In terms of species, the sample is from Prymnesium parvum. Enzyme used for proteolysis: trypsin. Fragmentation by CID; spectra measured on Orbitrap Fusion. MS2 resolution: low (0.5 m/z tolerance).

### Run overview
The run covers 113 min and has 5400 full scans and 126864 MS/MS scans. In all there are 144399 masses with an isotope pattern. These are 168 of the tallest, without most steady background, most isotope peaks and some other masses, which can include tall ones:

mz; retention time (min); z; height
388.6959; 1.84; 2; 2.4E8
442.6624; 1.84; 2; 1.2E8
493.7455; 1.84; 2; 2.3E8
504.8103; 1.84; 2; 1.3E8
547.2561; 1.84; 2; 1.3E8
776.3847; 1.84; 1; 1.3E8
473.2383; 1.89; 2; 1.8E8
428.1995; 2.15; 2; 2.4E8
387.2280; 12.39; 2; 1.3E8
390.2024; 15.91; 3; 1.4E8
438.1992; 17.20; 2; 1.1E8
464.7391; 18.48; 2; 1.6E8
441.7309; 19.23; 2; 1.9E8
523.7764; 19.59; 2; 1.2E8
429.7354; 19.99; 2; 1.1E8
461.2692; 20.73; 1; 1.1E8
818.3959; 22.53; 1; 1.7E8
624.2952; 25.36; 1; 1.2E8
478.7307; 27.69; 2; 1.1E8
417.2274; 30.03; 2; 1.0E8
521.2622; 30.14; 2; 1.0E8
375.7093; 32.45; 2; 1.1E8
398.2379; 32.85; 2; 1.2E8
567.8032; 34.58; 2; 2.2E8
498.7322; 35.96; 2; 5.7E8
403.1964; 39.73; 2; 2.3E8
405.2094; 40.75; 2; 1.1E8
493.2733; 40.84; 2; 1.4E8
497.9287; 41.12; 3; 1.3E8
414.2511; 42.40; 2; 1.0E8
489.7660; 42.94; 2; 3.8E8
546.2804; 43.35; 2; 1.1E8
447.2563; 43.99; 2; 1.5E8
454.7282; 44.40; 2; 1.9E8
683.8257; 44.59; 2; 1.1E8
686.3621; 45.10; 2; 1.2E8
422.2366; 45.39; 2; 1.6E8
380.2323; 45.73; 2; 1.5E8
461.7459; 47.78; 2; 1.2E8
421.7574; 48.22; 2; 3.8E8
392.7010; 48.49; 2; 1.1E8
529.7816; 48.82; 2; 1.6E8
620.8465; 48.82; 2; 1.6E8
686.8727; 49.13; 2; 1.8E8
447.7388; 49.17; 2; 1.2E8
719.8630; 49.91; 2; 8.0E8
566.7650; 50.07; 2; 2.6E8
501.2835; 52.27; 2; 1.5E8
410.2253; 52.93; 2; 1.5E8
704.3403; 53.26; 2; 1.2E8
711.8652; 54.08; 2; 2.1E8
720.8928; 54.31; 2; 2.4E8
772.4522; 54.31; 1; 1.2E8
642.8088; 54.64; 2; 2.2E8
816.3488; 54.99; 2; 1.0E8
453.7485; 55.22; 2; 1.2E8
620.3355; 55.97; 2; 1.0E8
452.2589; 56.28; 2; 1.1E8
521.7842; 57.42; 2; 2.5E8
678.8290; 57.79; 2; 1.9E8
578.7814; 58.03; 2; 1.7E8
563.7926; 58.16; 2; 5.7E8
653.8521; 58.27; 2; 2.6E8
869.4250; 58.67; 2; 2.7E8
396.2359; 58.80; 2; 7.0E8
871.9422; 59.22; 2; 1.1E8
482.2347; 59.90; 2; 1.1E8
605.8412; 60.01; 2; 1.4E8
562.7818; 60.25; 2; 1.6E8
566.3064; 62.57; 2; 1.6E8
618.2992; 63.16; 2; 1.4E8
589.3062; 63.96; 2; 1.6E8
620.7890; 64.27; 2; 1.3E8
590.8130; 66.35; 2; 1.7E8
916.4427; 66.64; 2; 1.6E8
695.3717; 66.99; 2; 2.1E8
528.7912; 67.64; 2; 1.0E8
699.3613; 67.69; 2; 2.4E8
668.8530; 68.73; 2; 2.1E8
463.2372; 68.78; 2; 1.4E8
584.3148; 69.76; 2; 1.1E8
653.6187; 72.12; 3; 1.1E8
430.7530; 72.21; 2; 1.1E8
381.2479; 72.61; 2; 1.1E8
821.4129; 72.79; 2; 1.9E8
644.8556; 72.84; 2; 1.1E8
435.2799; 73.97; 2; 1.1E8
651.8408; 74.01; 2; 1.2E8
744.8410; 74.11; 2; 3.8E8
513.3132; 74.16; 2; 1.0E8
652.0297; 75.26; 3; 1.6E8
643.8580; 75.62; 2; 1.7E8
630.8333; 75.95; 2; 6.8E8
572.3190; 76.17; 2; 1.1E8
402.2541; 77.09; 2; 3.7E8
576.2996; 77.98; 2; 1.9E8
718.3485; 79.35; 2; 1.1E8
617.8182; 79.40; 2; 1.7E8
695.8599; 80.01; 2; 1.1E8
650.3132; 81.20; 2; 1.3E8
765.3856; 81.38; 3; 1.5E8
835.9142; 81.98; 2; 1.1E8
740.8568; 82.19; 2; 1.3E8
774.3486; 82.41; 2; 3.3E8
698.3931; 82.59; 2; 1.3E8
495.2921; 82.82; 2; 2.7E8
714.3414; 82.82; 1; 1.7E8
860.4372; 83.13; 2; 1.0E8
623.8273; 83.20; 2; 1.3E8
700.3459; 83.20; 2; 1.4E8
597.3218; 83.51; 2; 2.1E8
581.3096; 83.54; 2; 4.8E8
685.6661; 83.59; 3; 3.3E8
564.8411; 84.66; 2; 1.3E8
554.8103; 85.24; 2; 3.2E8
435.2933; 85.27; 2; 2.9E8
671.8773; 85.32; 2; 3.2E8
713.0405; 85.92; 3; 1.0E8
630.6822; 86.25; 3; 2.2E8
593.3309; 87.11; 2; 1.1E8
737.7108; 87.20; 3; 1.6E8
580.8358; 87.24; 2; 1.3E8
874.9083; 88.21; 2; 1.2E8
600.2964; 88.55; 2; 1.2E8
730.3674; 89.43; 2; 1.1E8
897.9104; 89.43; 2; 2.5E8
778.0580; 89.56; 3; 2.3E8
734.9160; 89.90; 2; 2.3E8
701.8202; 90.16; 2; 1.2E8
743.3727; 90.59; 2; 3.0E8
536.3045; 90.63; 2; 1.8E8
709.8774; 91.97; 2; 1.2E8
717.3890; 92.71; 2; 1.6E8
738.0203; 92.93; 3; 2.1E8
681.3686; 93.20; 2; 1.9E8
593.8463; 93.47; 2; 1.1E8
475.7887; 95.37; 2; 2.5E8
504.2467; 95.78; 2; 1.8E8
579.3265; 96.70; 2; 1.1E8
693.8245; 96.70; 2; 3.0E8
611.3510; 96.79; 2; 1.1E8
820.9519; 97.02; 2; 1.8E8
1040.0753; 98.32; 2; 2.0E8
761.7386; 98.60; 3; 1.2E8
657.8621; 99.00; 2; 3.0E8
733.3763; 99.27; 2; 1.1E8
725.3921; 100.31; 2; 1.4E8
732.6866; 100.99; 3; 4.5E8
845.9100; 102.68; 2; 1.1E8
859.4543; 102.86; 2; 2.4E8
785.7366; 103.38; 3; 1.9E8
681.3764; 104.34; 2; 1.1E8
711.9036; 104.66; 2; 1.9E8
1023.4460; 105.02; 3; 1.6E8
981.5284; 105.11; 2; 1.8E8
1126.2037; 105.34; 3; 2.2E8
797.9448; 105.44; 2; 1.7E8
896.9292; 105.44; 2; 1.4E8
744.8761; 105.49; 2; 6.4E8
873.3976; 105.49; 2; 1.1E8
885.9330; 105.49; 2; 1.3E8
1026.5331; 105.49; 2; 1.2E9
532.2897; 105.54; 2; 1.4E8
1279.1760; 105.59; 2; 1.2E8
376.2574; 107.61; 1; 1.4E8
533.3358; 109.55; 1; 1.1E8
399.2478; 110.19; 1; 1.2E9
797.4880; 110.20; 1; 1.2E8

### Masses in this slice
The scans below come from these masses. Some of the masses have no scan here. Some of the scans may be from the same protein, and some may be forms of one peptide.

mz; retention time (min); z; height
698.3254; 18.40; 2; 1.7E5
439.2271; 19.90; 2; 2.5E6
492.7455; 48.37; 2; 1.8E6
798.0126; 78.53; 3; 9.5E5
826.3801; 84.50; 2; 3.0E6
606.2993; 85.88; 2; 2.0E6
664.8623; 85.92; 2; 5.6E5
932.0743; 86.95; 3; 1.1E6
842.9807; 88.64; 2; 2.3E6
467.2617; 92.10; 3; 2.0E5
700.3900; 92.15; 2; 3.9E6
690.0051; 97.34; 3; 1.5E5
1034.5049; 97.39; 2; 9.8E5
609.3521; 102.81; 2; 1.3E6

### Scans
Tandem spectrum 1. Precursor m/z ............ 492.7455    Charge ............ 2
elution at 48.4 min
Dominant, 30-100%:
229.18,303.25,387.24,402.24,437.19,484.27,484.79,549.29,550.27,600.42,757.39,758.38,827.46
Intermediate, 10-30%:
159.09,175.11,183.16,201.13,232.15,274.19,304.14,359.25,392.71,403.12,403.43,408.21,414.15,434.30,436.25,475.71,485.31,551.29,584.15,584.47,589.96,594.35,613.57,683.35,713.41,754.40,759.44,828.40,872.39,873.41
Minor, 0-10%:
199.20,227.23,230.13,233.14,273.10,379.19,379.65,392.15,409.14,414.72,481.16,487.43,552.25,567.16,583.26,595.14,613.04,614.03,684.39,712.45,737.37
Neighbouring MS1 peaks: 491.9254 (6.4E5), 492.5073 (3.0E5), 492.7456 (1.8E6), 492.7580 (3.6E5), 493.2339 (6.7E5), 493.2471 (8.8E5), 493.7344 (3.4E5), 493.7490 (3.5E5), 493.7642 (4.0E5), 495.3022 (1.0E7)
Best candidate: SANYFVAGR (prob. 99%)
Source protein: Solute carrier family 5 member 8 (AB1Y20_003978, A0AB34J891)
Annotation:
* 175.11 = y1
* 232.15 = y2
* 303.25 = y3
* 402.24 = y4
* 549.29 = y5
* 712.45 = y6
* 159.09 = b2
* 273.10 = b3
* 436.25 = b4
* 583.26 = b5
* 408.21 = a4

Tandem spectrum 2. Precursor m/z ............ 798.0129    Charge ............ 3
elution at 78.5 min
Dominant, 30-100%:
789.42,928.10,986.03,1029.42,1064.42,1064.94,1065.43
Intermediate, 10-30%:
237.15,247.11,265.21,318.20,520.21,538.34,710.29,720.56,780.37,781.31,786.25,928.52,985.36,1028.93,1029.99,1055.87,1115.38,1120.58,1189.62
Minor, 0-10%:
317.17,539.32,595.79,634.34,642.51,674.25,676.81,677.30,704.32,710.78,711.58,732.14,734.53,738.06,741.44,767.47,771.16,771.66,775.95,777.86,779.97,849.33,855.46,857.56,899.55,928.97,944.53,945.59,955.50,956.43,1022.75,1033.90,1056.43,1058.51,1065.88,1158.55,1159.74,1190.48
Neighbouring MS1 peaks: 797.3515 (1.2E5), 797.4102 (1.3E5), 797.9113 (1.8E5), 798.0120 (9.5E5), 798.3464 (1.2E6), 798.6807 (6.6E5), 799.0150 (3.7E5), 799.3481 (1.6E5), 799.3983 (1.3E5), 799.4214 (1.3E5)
Best candidate: YTASDGTEQSYPHSSWYDLGK (prob. 99%)
Source protein: Solute carrier family 5 member 8 (AB1Y20_003978, A0AB34J891)
Annotation:
* 317.17 = y3
* 955.50 = y8
* 1189.62 = y10
* 676.81 = y11²⁺
* 720.56 = y12²⁺
* 849.33 = y14²⁺
* 928.10 = y16²⁺
* 985.36 = y17²⁺
* 1029.42 = y18²⁺
* 1064.94 = y19²⁺
* 1115.38 = y20²⁺
* 265.21 = b2
* 538.34 = b5
* 247.11 = b2-H2O
* 318.20 = b3-H2O
* 520.21 = b5-H2O
* 237.15 = a2
* 710.29 = y19³⁺ or b13-H2O²⁺
* 899.55 = b16²⁺ or y15²⁺
* 539.32 = b5 iso1
* 1190.48 = y10 iso1

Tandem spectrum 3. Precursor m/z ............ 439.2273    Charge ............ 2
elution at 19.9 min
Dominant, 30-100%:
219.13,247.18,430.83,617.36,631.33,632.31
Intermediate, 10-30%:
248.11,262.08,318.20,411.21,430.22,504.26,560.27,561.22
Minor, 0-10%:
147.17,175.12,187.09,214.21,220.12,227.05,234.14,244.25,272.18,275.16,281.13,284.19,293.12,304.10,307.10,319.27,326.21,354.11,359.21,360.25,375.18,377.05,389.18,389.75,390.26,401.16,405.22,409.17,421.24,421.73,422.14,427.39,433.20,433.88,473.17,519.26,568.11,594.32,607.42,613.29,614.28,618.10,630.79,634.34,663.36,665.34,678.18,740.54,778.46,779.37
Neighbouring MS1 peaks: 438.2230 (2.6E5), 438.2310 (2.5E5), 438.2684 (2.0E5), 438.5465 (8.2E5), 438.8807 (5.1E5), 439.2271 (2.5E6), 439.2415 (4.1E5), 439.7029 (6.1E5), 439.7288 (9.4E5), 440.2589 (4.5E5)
Best candidate: VFASNSPR (prob. 99%)
Source protein: Solute carrier family 5 member 8 (AB1Y20_003978, A0AB34J891)
Annotation:
* 175.12 = y1
* 272.18 = y2
* 359.21 = y3
* 473.17 = y4
* 560.27 = y5
* 631.33 = y6
* 778.46 = y7
* 389.75 = y7²⁺
* 247.18 = b2
* 318.20 = b3
* 405.22 = b4
* 519.26 = b5
* 613.29 = y6-H2O
* 219.13 = a2
* 430.22 = prec-H2O²⁺
* 561.22 = y5 iso1
* 632.31 = y6 iso1
* 779.37 = y7 iso1

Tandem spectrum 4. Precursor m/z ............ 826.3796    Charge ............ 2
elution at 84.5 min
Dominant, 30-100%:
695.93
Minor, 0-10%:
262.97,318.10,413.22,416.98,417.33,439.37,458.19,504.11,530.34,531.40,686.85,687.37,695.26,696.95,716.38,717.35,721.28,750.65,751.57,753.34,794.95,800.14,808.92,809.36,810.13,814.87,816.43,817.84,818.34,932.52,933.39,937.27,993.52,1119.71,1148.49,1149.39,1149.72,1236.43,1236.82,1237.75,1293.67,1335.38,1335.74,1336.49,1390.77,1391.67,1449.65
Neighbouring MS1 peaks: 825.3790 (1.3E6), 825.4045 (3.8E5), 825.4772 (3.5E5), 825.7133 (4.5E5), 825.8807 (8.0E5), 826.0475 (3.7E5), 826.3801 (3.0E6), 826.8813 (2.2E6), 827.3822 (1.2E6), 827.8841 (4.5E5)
Best candidate: FDPGSTDSEWIVNGK (prob. 90%)
Source protein: Solute carrier family 5 member 8 (AB1Y20_003978, A0AB34J891)
Annotation:
* 318.10 = y3
* 716.38 = y6
* 695.26 = y13²⁺
* 416.98 = b4
* 818.34 = prec-NH3²⁺

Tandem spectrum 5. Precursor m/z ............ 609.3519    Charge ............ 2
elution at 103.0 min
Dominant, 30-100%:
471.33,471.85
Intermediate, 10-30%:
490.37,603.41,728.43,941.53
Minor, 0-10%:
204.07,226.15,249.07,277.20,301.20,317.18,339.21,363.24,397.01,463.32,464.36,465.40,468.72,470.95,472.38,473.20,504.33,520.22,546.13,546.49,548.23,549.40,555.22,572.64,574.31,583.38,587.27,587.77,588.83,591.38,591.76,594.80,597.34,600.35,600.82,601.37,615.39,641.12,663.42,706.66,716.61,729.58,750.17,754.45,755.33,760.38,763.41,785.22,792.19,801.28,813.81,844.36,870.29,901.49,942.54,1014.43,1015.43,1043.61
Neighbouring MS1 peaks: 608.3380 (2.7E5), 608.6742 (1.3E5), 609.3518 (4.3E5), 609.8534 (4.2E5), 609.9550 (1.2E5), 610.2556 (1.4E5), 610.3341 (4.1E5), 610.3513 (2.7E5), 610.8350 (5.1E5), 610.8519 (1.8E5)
Best candidate: LYPQLLPFAR (prob. 99%)
Source protein: NADH dehydrogenase (AB1Y20_017189, A0AB34ICW0)
Annotation:
* 490.37 = y4
* 603.41 = y5
* 941.53 = y8
* 471.33 = y8²⁺
* 277.20 = b2
* 615.39 = b5
* 728.43 = b6
* 600.35 = prec-H2O²⁺
* 729.58 = b6 iso1
* 942.54 = y8 iso1

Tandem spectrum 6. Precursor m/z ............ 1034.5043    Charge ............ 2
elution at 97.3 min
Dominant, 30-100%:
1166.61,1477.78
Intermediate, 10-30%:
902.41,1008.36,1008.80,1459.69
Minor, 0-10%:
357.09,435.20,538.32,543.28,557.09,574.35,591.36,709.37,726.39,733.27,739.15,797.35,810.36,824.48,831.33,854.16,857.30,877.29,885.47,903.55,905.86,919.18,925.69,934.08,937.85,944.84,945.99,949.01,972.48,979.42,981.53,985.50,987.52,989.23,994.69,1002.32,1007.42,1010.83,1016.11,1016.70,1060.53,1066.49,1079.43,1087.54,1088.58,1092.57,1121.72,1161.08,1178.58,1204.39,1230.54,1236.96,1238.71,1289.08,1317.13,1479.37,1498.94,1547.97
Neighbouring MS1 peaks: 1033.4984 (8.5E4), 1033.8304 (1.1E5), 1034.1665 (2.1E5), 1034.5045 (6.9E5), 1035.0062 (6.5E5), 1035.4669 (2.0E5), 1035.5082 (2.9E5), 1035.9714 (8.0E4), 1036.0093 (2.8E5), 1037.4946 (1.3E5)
Best candidate: YANNQPTLSAPSWSVSAFK (prob. 90%)
Source protein: Altered inheritance of mitochondria protein 24, mitochondrial (AB1Y20_017561, A0AB34JKW5)
Annotation:
* 824.48 = y7
* 1008.36 = y9
* 1079.43 = y10
* 1166.61 = y11
* 1477.78 = y14
* 591.36 = b5
* 902.41 = b8
* 1060.53 = b10
* 1459.69 = y14-H2O
* 574.35 = b5-NH3
* 885.47 = b8-NH3
* 972.48 = b9-NH3
* 903.55 = b8 iso1

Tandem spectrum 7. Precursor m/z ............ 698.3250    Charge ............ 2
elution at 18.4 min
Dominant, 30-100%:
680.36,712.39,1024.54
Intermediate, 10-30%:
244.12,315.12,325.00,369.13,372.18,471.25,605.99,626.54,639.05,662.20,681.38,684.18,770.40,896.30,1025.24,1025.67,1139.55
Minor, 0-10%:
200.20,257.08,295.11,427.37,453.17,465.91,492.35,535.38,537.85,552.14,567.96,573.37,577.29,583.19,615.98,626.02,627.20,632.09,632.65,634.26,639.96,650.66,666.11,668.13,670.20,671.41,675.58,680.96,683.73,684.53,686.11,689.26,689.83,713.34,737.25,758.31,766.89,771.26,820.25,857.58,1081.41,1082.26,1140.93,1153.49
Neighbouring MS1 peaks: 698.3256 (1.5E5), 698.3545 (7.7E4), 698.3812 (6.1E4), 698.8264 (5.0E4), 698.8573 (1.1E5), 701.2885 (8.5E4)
Best candidate: DGAQPSQPDGQPAK (prob. 75%) / other (prob. 25%)
Source protein: Thiopurine S-methyltransferase (AB1Y20_019761, A0AB34JVJ3), if the peptide is right
Annotation:
* 315.12 = y3
* 712.39 = y7
* 1024.54 = y10
* 244.12 = b3
* 372.18 = b4
* 684.18 = b7
* 896.30 = b9
* 1081.41 = b11
* 200.20 = y2-H2O
* 689.26 = prec-H2O²⁺
* 713.34 = y7 iso1

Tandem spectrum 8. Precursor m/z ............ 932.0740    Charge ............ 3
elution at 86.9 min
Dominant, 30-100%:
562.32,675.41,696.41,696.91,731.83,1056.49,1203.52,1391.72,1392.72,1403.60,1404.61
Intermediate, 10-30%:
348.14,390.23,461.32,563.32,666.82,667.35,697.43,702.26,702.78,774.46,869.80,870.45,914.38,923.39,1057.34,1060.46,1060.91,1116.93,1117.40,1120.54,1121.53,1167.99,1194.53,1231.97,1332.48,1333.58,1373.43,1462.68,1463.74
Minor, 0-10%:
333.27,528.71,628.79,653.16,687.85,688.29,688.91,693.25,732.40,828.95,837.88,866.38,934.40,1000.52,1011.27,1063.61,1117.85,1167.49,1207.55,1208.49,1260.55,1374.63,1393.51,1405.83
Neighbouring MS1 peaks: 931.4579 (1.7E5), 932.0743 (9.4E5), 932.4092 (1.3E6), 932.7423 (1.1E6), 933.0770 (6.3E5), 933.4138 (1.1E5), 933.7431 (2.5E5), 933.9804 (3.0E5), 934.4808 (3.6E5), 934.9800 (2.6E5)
Best candidate: TGPDHSMC[+57.0215]AVFEAPSSGEC[+57.0215]VLTAGGTR (prob. 99%)
Source protein: Altered inheritance of mitochondria protein 24, mitochondrial (AB1Y20_017561, A0AB34JKW5)
Annotation:
* 333.27 = y3
* 390.23 = y4
* 461.32 = y5
* 562.32 = y6
* 675.41 = y7
* 774.46 = y8
* 934.40 = y9
* 1063.61 = y10
* 1120.54 = y11
* 1207.55 = y12
* 1391.72 = y14
* 696.41 = y14²⁺
* 1462.68 = y15
* 731.83 = y15²⁺
* 869.80 = y17²⁺
* 1056.49 = b10
* 528.71 = b10²⁺
* 1203.52 = b11
* 1332.48 = b12
* 666.82 = b12²⁺
* 1403.60 = b13
* 702.78 = b13²⁺
* 837.88 = b16²⁺
* 866.38 = b17²⁺
* 1011.27 = b19²⁺
* 1060.46 = b20²⁺
* 1117.40 = b21²⁺
* 1167.99 = b22²⁺
* 1231.97 = b24²⁺
* 828.95 = b16-H2O²⁺
* 563.32 = y6 iso1
* 1057.34 = b10 iso1
* 1121.53 = y11 iso1
* 1208.49 = y12 iso1
* 1333.58 = b12 iso1
* 1392.72 = y14 iso1
* 1404.61 = b13 iso1

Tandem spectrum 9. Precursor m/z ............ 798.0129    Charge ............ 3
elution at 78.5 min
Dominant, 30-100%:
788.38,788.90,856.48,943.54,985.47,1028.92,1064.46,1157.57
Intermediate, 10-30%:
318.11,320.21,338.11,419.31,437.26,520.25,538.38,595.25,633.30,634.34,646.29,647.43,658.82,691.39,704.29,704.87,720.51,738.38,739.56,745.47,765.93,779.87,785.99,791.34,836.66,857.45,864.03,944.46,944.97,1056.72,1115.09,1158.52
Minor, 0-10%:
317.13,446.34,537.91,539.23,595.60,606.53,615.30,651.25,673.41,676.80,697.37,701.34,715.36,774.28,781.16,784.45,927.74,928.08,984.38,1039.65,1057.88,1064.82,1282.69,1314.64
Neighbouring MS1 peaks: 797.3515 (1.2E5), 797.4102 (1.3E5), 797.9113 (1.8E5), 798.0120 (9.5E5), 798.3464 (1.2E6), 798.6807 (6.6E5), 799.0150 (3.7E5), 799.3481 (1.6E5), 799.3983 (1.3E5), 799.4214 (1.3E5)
Same precursor as scan 2 and at about the same time. Recurring here: scan 2's b5, y3, y11²⁺, y12²⁺, y16²⁺, y17²⁺, y18²⁺ and y19²⁺.
Best candidate: YTASDGTEQSYPHSSWYDLGK (prob. 99%)
Source protein: Solute carrier family 5 member 8 (AB1Y20_003978, A0AB34J891)
Annotation:
* 317.13 = y3
* 781.16 = y6
* 676.80 = y11²⁺
* 720.51 = y12²⁺
* 784.45 = y13²⁺
* 928.08 = y16²⁺
* 985.47 = y17²⁺
* 1028.92 = y18²⁺
* 1064.46 = y19²⁺
* 538.38 = b5
* 318.11 = b3-H2O
* 520.25 = b5-H2O
* 595.25 = y5 or b6
* 539.23 = b5 iso1

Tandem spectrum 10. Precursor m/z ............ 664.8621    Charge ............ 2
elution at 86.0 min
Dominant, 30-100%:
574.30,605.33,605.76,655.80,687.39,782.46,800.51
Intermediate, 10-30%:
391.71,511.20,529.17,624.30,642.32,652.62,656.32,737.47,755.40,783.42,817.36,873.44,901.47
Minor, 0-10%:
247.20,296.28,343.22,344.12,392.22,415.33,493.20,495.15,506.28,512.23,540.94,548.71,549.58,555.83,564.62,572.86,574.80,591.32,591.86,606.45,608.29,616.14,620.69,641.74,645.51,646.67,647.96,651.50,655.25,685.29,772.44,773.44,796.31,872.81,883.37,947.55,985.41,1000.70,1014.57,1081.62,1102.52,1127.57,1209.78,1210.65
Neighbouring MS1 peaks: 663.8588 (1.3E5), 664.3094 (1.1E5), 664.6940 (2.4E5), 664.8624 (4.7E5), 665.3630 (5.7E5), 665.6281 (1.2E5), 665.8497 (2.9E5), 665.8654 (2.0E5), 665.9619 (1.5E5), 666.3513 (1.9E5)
Best candidate: EAQSILLPLC[+57.0215]GK (prob. 90%)
Source protein: Thiopurine S-methyltransferase (AB1Y20_019761, A0AB34JVJ3)
Annotation:
* 574.30 = y5
* 687.39 = y6
* 800.51 = y7
* 1000.70 = y9
* 529.17 = b5
* 642.32 = b6
* 755.40 = b7
* 511.20 = b5-H2O
* 624.30 = b6-H2O
* 737.47 = b7-H2O
* 947.55 = b9-H2O
* 655.80 = prec-H2O²⁺

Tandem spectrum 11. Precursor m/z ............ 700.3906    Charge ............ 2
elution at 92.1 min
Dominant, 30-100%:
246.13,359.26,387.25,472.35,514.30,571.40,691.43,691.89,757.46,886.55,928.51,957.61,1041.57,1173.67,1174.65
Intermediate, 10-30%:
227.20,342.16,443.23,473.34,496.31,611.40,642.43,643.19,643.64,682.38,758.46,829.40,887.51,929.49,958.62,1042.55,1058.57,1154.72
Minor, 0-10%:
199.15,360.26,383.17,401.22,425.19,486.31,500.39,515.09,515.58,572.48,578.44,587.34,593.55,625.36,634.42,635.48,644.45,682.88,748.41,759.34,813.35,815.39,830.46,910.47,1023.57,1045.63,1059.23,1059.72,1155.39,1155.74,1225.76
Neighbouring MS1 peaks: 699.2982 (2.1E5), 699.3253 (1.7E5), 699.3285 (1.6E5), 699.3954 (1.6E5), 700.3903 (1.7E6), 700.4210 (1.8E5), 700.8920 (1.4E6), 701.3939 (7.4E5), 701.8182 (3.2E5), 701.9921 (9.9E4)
Best candidate: LLDTAEDAVLLAR (prob. 99%)
Source protein: NADH dehydrogenase (AB1Y20_017189, A0AB34ICW0)
Annotation:
* 246.13 = y2
* 359.26 = y3
* 472.35 = y4
* 571.40 = y5
* 642.43 = y6
* 757.46 = y7
* 886.55 = y8
* 957.61 = y9
* 1058.57 = y10
* 1173.67 = y11
* 587.34 = y11²⁺
* 227.20 = b2
* 342.16 = b3
* 443.23 = b4
* 514.30 = b5
* 829.40 = b8
* 928.51 = b9
* 1041.57 = b10
* 1154.72 = b11
* 1225.76 = b12
* 425.19 = b4-H2O
* 496.31 = b5-H2O
* 910.47 = b9-H2O
* 1023.57 = b10-H2O
* 199.15 = a2
* 486.31 = a5
* 691.43 = prec-H2O²⁺
* 360.26 = y3 iso1
* 473.34 = y4 iso1
* 572.48 = y5 iso1
* 830.46 = b8 iso1
* 887.51 = y8 iso1
* 929.49 = b9 iso1
* 958.62 = y9 iso1
* 1042.55 = b10 iso1
* 1174.65 = y11 iso1

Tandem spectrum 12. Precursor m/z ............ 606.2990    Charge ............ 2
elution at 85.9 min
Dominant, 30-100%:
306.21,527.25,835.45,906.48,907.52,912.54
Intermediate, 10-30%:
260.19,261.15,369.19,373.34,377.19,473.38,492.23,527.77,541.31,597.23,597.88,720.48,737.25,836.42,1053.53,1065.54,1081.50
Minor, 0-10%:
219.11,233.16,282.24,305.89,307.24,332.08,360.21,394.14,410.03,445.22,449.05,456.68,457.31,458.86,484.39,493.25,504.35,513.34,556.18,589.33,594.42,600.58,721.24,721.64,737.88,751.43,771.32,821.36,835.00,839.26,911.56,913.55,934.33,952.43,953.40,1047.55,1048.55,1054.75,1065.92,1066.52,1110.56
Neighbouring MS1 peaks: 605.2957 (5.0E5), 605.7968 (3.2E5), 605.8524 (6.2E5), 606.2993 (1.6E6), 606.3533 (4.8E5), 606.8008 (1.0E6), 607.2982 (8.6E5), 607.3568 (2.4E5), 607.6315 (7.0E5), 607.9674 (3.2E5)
Best candidate: TGFADDTMLLK (prob. 99%)
Source protein: Solute carrier family 5 member 8 (AB1Y20_003978, A0AB34J891)
Annotation:
* 260.19 = y2
* 373.34 = y3
* 504.35 = y4
* 720.48 = y6
* 835.45 = y7
* 906.48 = y8
* 1053.53 = y9
* 527.25 = y9²⁺
* 1110.56 = y10
* 306.21 = b3
* 377.19 = b4
* 492.23 = b5
* 839.26 = b8
* 952.43 = b9
* 1065.54 = b10
* 589.33 = b6-H2O
* 821.36 = b8-H2O
* 934.33 = b9-H2O
* 1047.55 = b10-H2O
* 597.23 = prec-H2O²⁺
* 493.25 = b5 iso1
* 836.42 = y7 iso1
* 907.52 = y8 iso1
* 1048.55 = b10-H2O iso1

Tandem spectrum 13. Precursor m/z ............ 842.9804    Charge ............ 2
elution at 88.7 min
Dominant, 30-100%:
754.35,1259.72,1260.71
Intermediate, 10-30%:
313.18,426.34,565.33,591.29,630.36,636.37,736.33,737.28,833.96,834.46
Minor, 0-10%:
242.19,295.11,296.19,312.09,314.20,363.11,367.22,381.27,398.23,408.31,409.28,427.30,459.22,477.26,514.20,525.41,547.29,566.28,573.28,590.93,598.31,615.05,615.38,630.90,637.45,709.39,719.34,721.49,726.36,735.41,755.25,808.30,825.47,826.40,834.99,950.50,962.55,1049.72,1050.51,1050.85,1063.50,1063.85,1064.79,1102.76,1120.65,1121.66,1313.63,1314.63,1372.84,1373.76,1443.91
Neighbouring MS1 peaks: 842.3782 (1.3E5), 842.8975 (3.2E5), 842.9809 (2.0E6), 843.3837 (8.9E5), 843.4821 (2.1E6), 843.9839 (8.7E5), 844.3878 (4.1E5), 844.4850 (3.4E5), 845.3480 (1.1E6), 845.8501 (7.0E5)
Best candidate: QLAIPVTQVVAPGYTK (prob. 99%)
Source protein: J domain-containing protein (AB1Y20_000910, A0AB34K804)
Annotation:
* 565.33 = y5
* 636.37 = y6
* 735.41 = y7
* 962.55 = y9
* 1063.50 = y10
* 1259.72 = y12
* 630.36 = y12²⁺
* 1372.84 = y13
* 1443.91 = y14
* 242.19 = b2
* 313.18 = b3
* 426.34 = b4
* 950.50 = b9
* 1049.72 = b10
* 1120.65 = b11
* 547.29 = y5-H2O
* 295.11 = b3-H2O
* 296.19 = b3-NH3
* 408.31 = b4-H2O
* 1102.76 = b11-H2O
* 398.23 = a4
* 833.96 = prec-H2O²⁺
* 427.30 = b4 iso1
* 566.28 = y5 iso1
* 637.45 = y6 iso1
* 1121.66 = b11 iso1
* 1260.71 = y12 iso1
* 1373.76 = y13 iso1

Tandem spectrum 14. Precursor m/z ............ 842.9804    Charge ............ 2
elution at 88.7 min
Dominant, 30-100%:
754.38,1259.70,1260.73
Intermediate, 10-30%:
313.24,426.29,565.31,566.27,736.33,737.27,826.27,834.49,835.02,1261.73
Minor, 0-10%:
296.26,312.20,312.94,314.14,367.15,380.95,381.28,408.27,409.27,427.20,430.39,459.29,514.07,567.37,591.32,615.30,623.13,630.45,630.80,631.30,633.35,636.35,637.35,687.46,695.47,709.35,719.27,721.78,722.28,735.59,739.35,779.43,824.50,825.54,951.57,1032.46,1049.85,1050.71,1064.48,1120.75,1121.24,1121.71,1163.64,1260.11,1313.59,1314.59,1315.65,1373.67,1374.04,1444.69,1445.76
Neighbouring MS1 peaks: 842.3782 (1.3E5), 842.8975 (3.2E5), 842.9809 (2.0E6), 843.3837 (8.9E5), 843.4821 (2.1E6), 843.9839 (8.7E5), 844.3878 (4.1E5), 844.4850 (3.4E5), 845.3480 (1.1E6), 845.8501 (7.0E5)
Same precursor as scan 13 and at about the same time. Shared peaks include scan 13's b3, b4, b11, y5, y6, y12 and y12²⁺.
Best candidate: QLAIPVTQVVAPGYTK (prob. 99%)
Source protein: J domain-containing protein (AB1Y20_000910, A0AB34K804)
Annotation:
* 565.31 = y5
* 636.35 = y6
* 1259.70 = y12
* 630.45 = y12²⁺
* 313.24 = b3
* 426.29 = b4
* 1120.75 = b11
* 296.26 = b3-NH3
* 408.27 = b4-H2O
* 695.47 = a7
* 427.20 = b4 iso1

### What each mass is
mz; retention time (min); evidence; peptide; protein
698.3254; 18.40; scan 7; DGAQPSQPDGQPAK (uncertain); Thiopurine S-methyltransferase (A0AB34JVJ3), if the peptide is right
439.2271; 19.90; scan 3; VFASNSPR; Solute carrier family 5 member 8 (A0AB34J891)
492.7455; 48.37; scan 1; SANYFVAGR; Solute carrier family 5 member 8 (A0AB34J891)
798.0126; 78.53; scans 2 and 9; YTASDGTEQSYPHSSWYDLGK; Solute carrier family 5 member 8 (A0AB34J891)
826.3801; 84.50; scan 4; FDPGSTDSEWIVNGK; Solute carrier family 5 member 8 (A0AB34J891)
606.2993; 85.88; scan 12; TGFADDTMLLK; Solute carrier family 5 member 8 (A0AB34J891)
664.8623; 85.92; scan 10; EAQSILLPLC[+57.0215]GK; Thiopurine S-methyltransferase (A0AB34JVJ3)
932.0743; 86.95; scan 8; TGPDHSMC[+57.0215]AVFEAPSSGEC[+57.0215]VLTAGGTR; Altered inheritance of mitochondria protein 24, mitochondrial (A0AB34JKW5)
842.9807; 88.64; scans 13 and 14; QLAIPVTQVVAPGYTK; J domain-containing protein (A0AB34K804)
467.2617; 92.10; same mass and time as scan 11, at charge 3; LLDTAEDAVLLAR; NADH dehydrogenase (A0AB34ICW0)
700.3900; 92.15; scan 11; LLDTAEDAVLLAR; NADH dehydrogenase (A0AB34ICW0)
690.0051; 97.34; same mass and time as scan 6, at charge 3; YANNQPTLSAPSWSVSAFK; Altered inheritance of mitochondria protein 24, mitochondrial (A0AB34JKW5)
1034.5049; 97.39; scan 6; YANNQPTLSAPSWSVSAFK; Altered inheritance of mitochondria protein 24, mitochondrial (A0AB34JKW5)
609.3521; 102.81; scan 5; LYPQLLPFAR; NADH dehydrogenase (A0AB34ICW0)

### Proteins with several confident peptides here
- Scans 1, 2, 3, 4, 9 and 12: 5 peptides of Solute carrier family 5 member 8 (AB1Y20_003978, A0AB34J891). These scans cover residues 51-65, 169-189, 250-258, 480-487 and 643-653 of its 848 residues.
- Scans 5 and 11: 2 peptides of NADH dehydrogenase (AB1Y20_017189, A0AB34ICW0). These scans cover residues 43-55 and 266-275 of its 524 residues.
- Scans 6 and 8: 2 peptides of Altered inheritance of mitochondria protein 24, mitochondrial (AB1Y20_017561, A0AB34JKW5). These scans cover residues 208-226 and 228-254 of its 317 residues.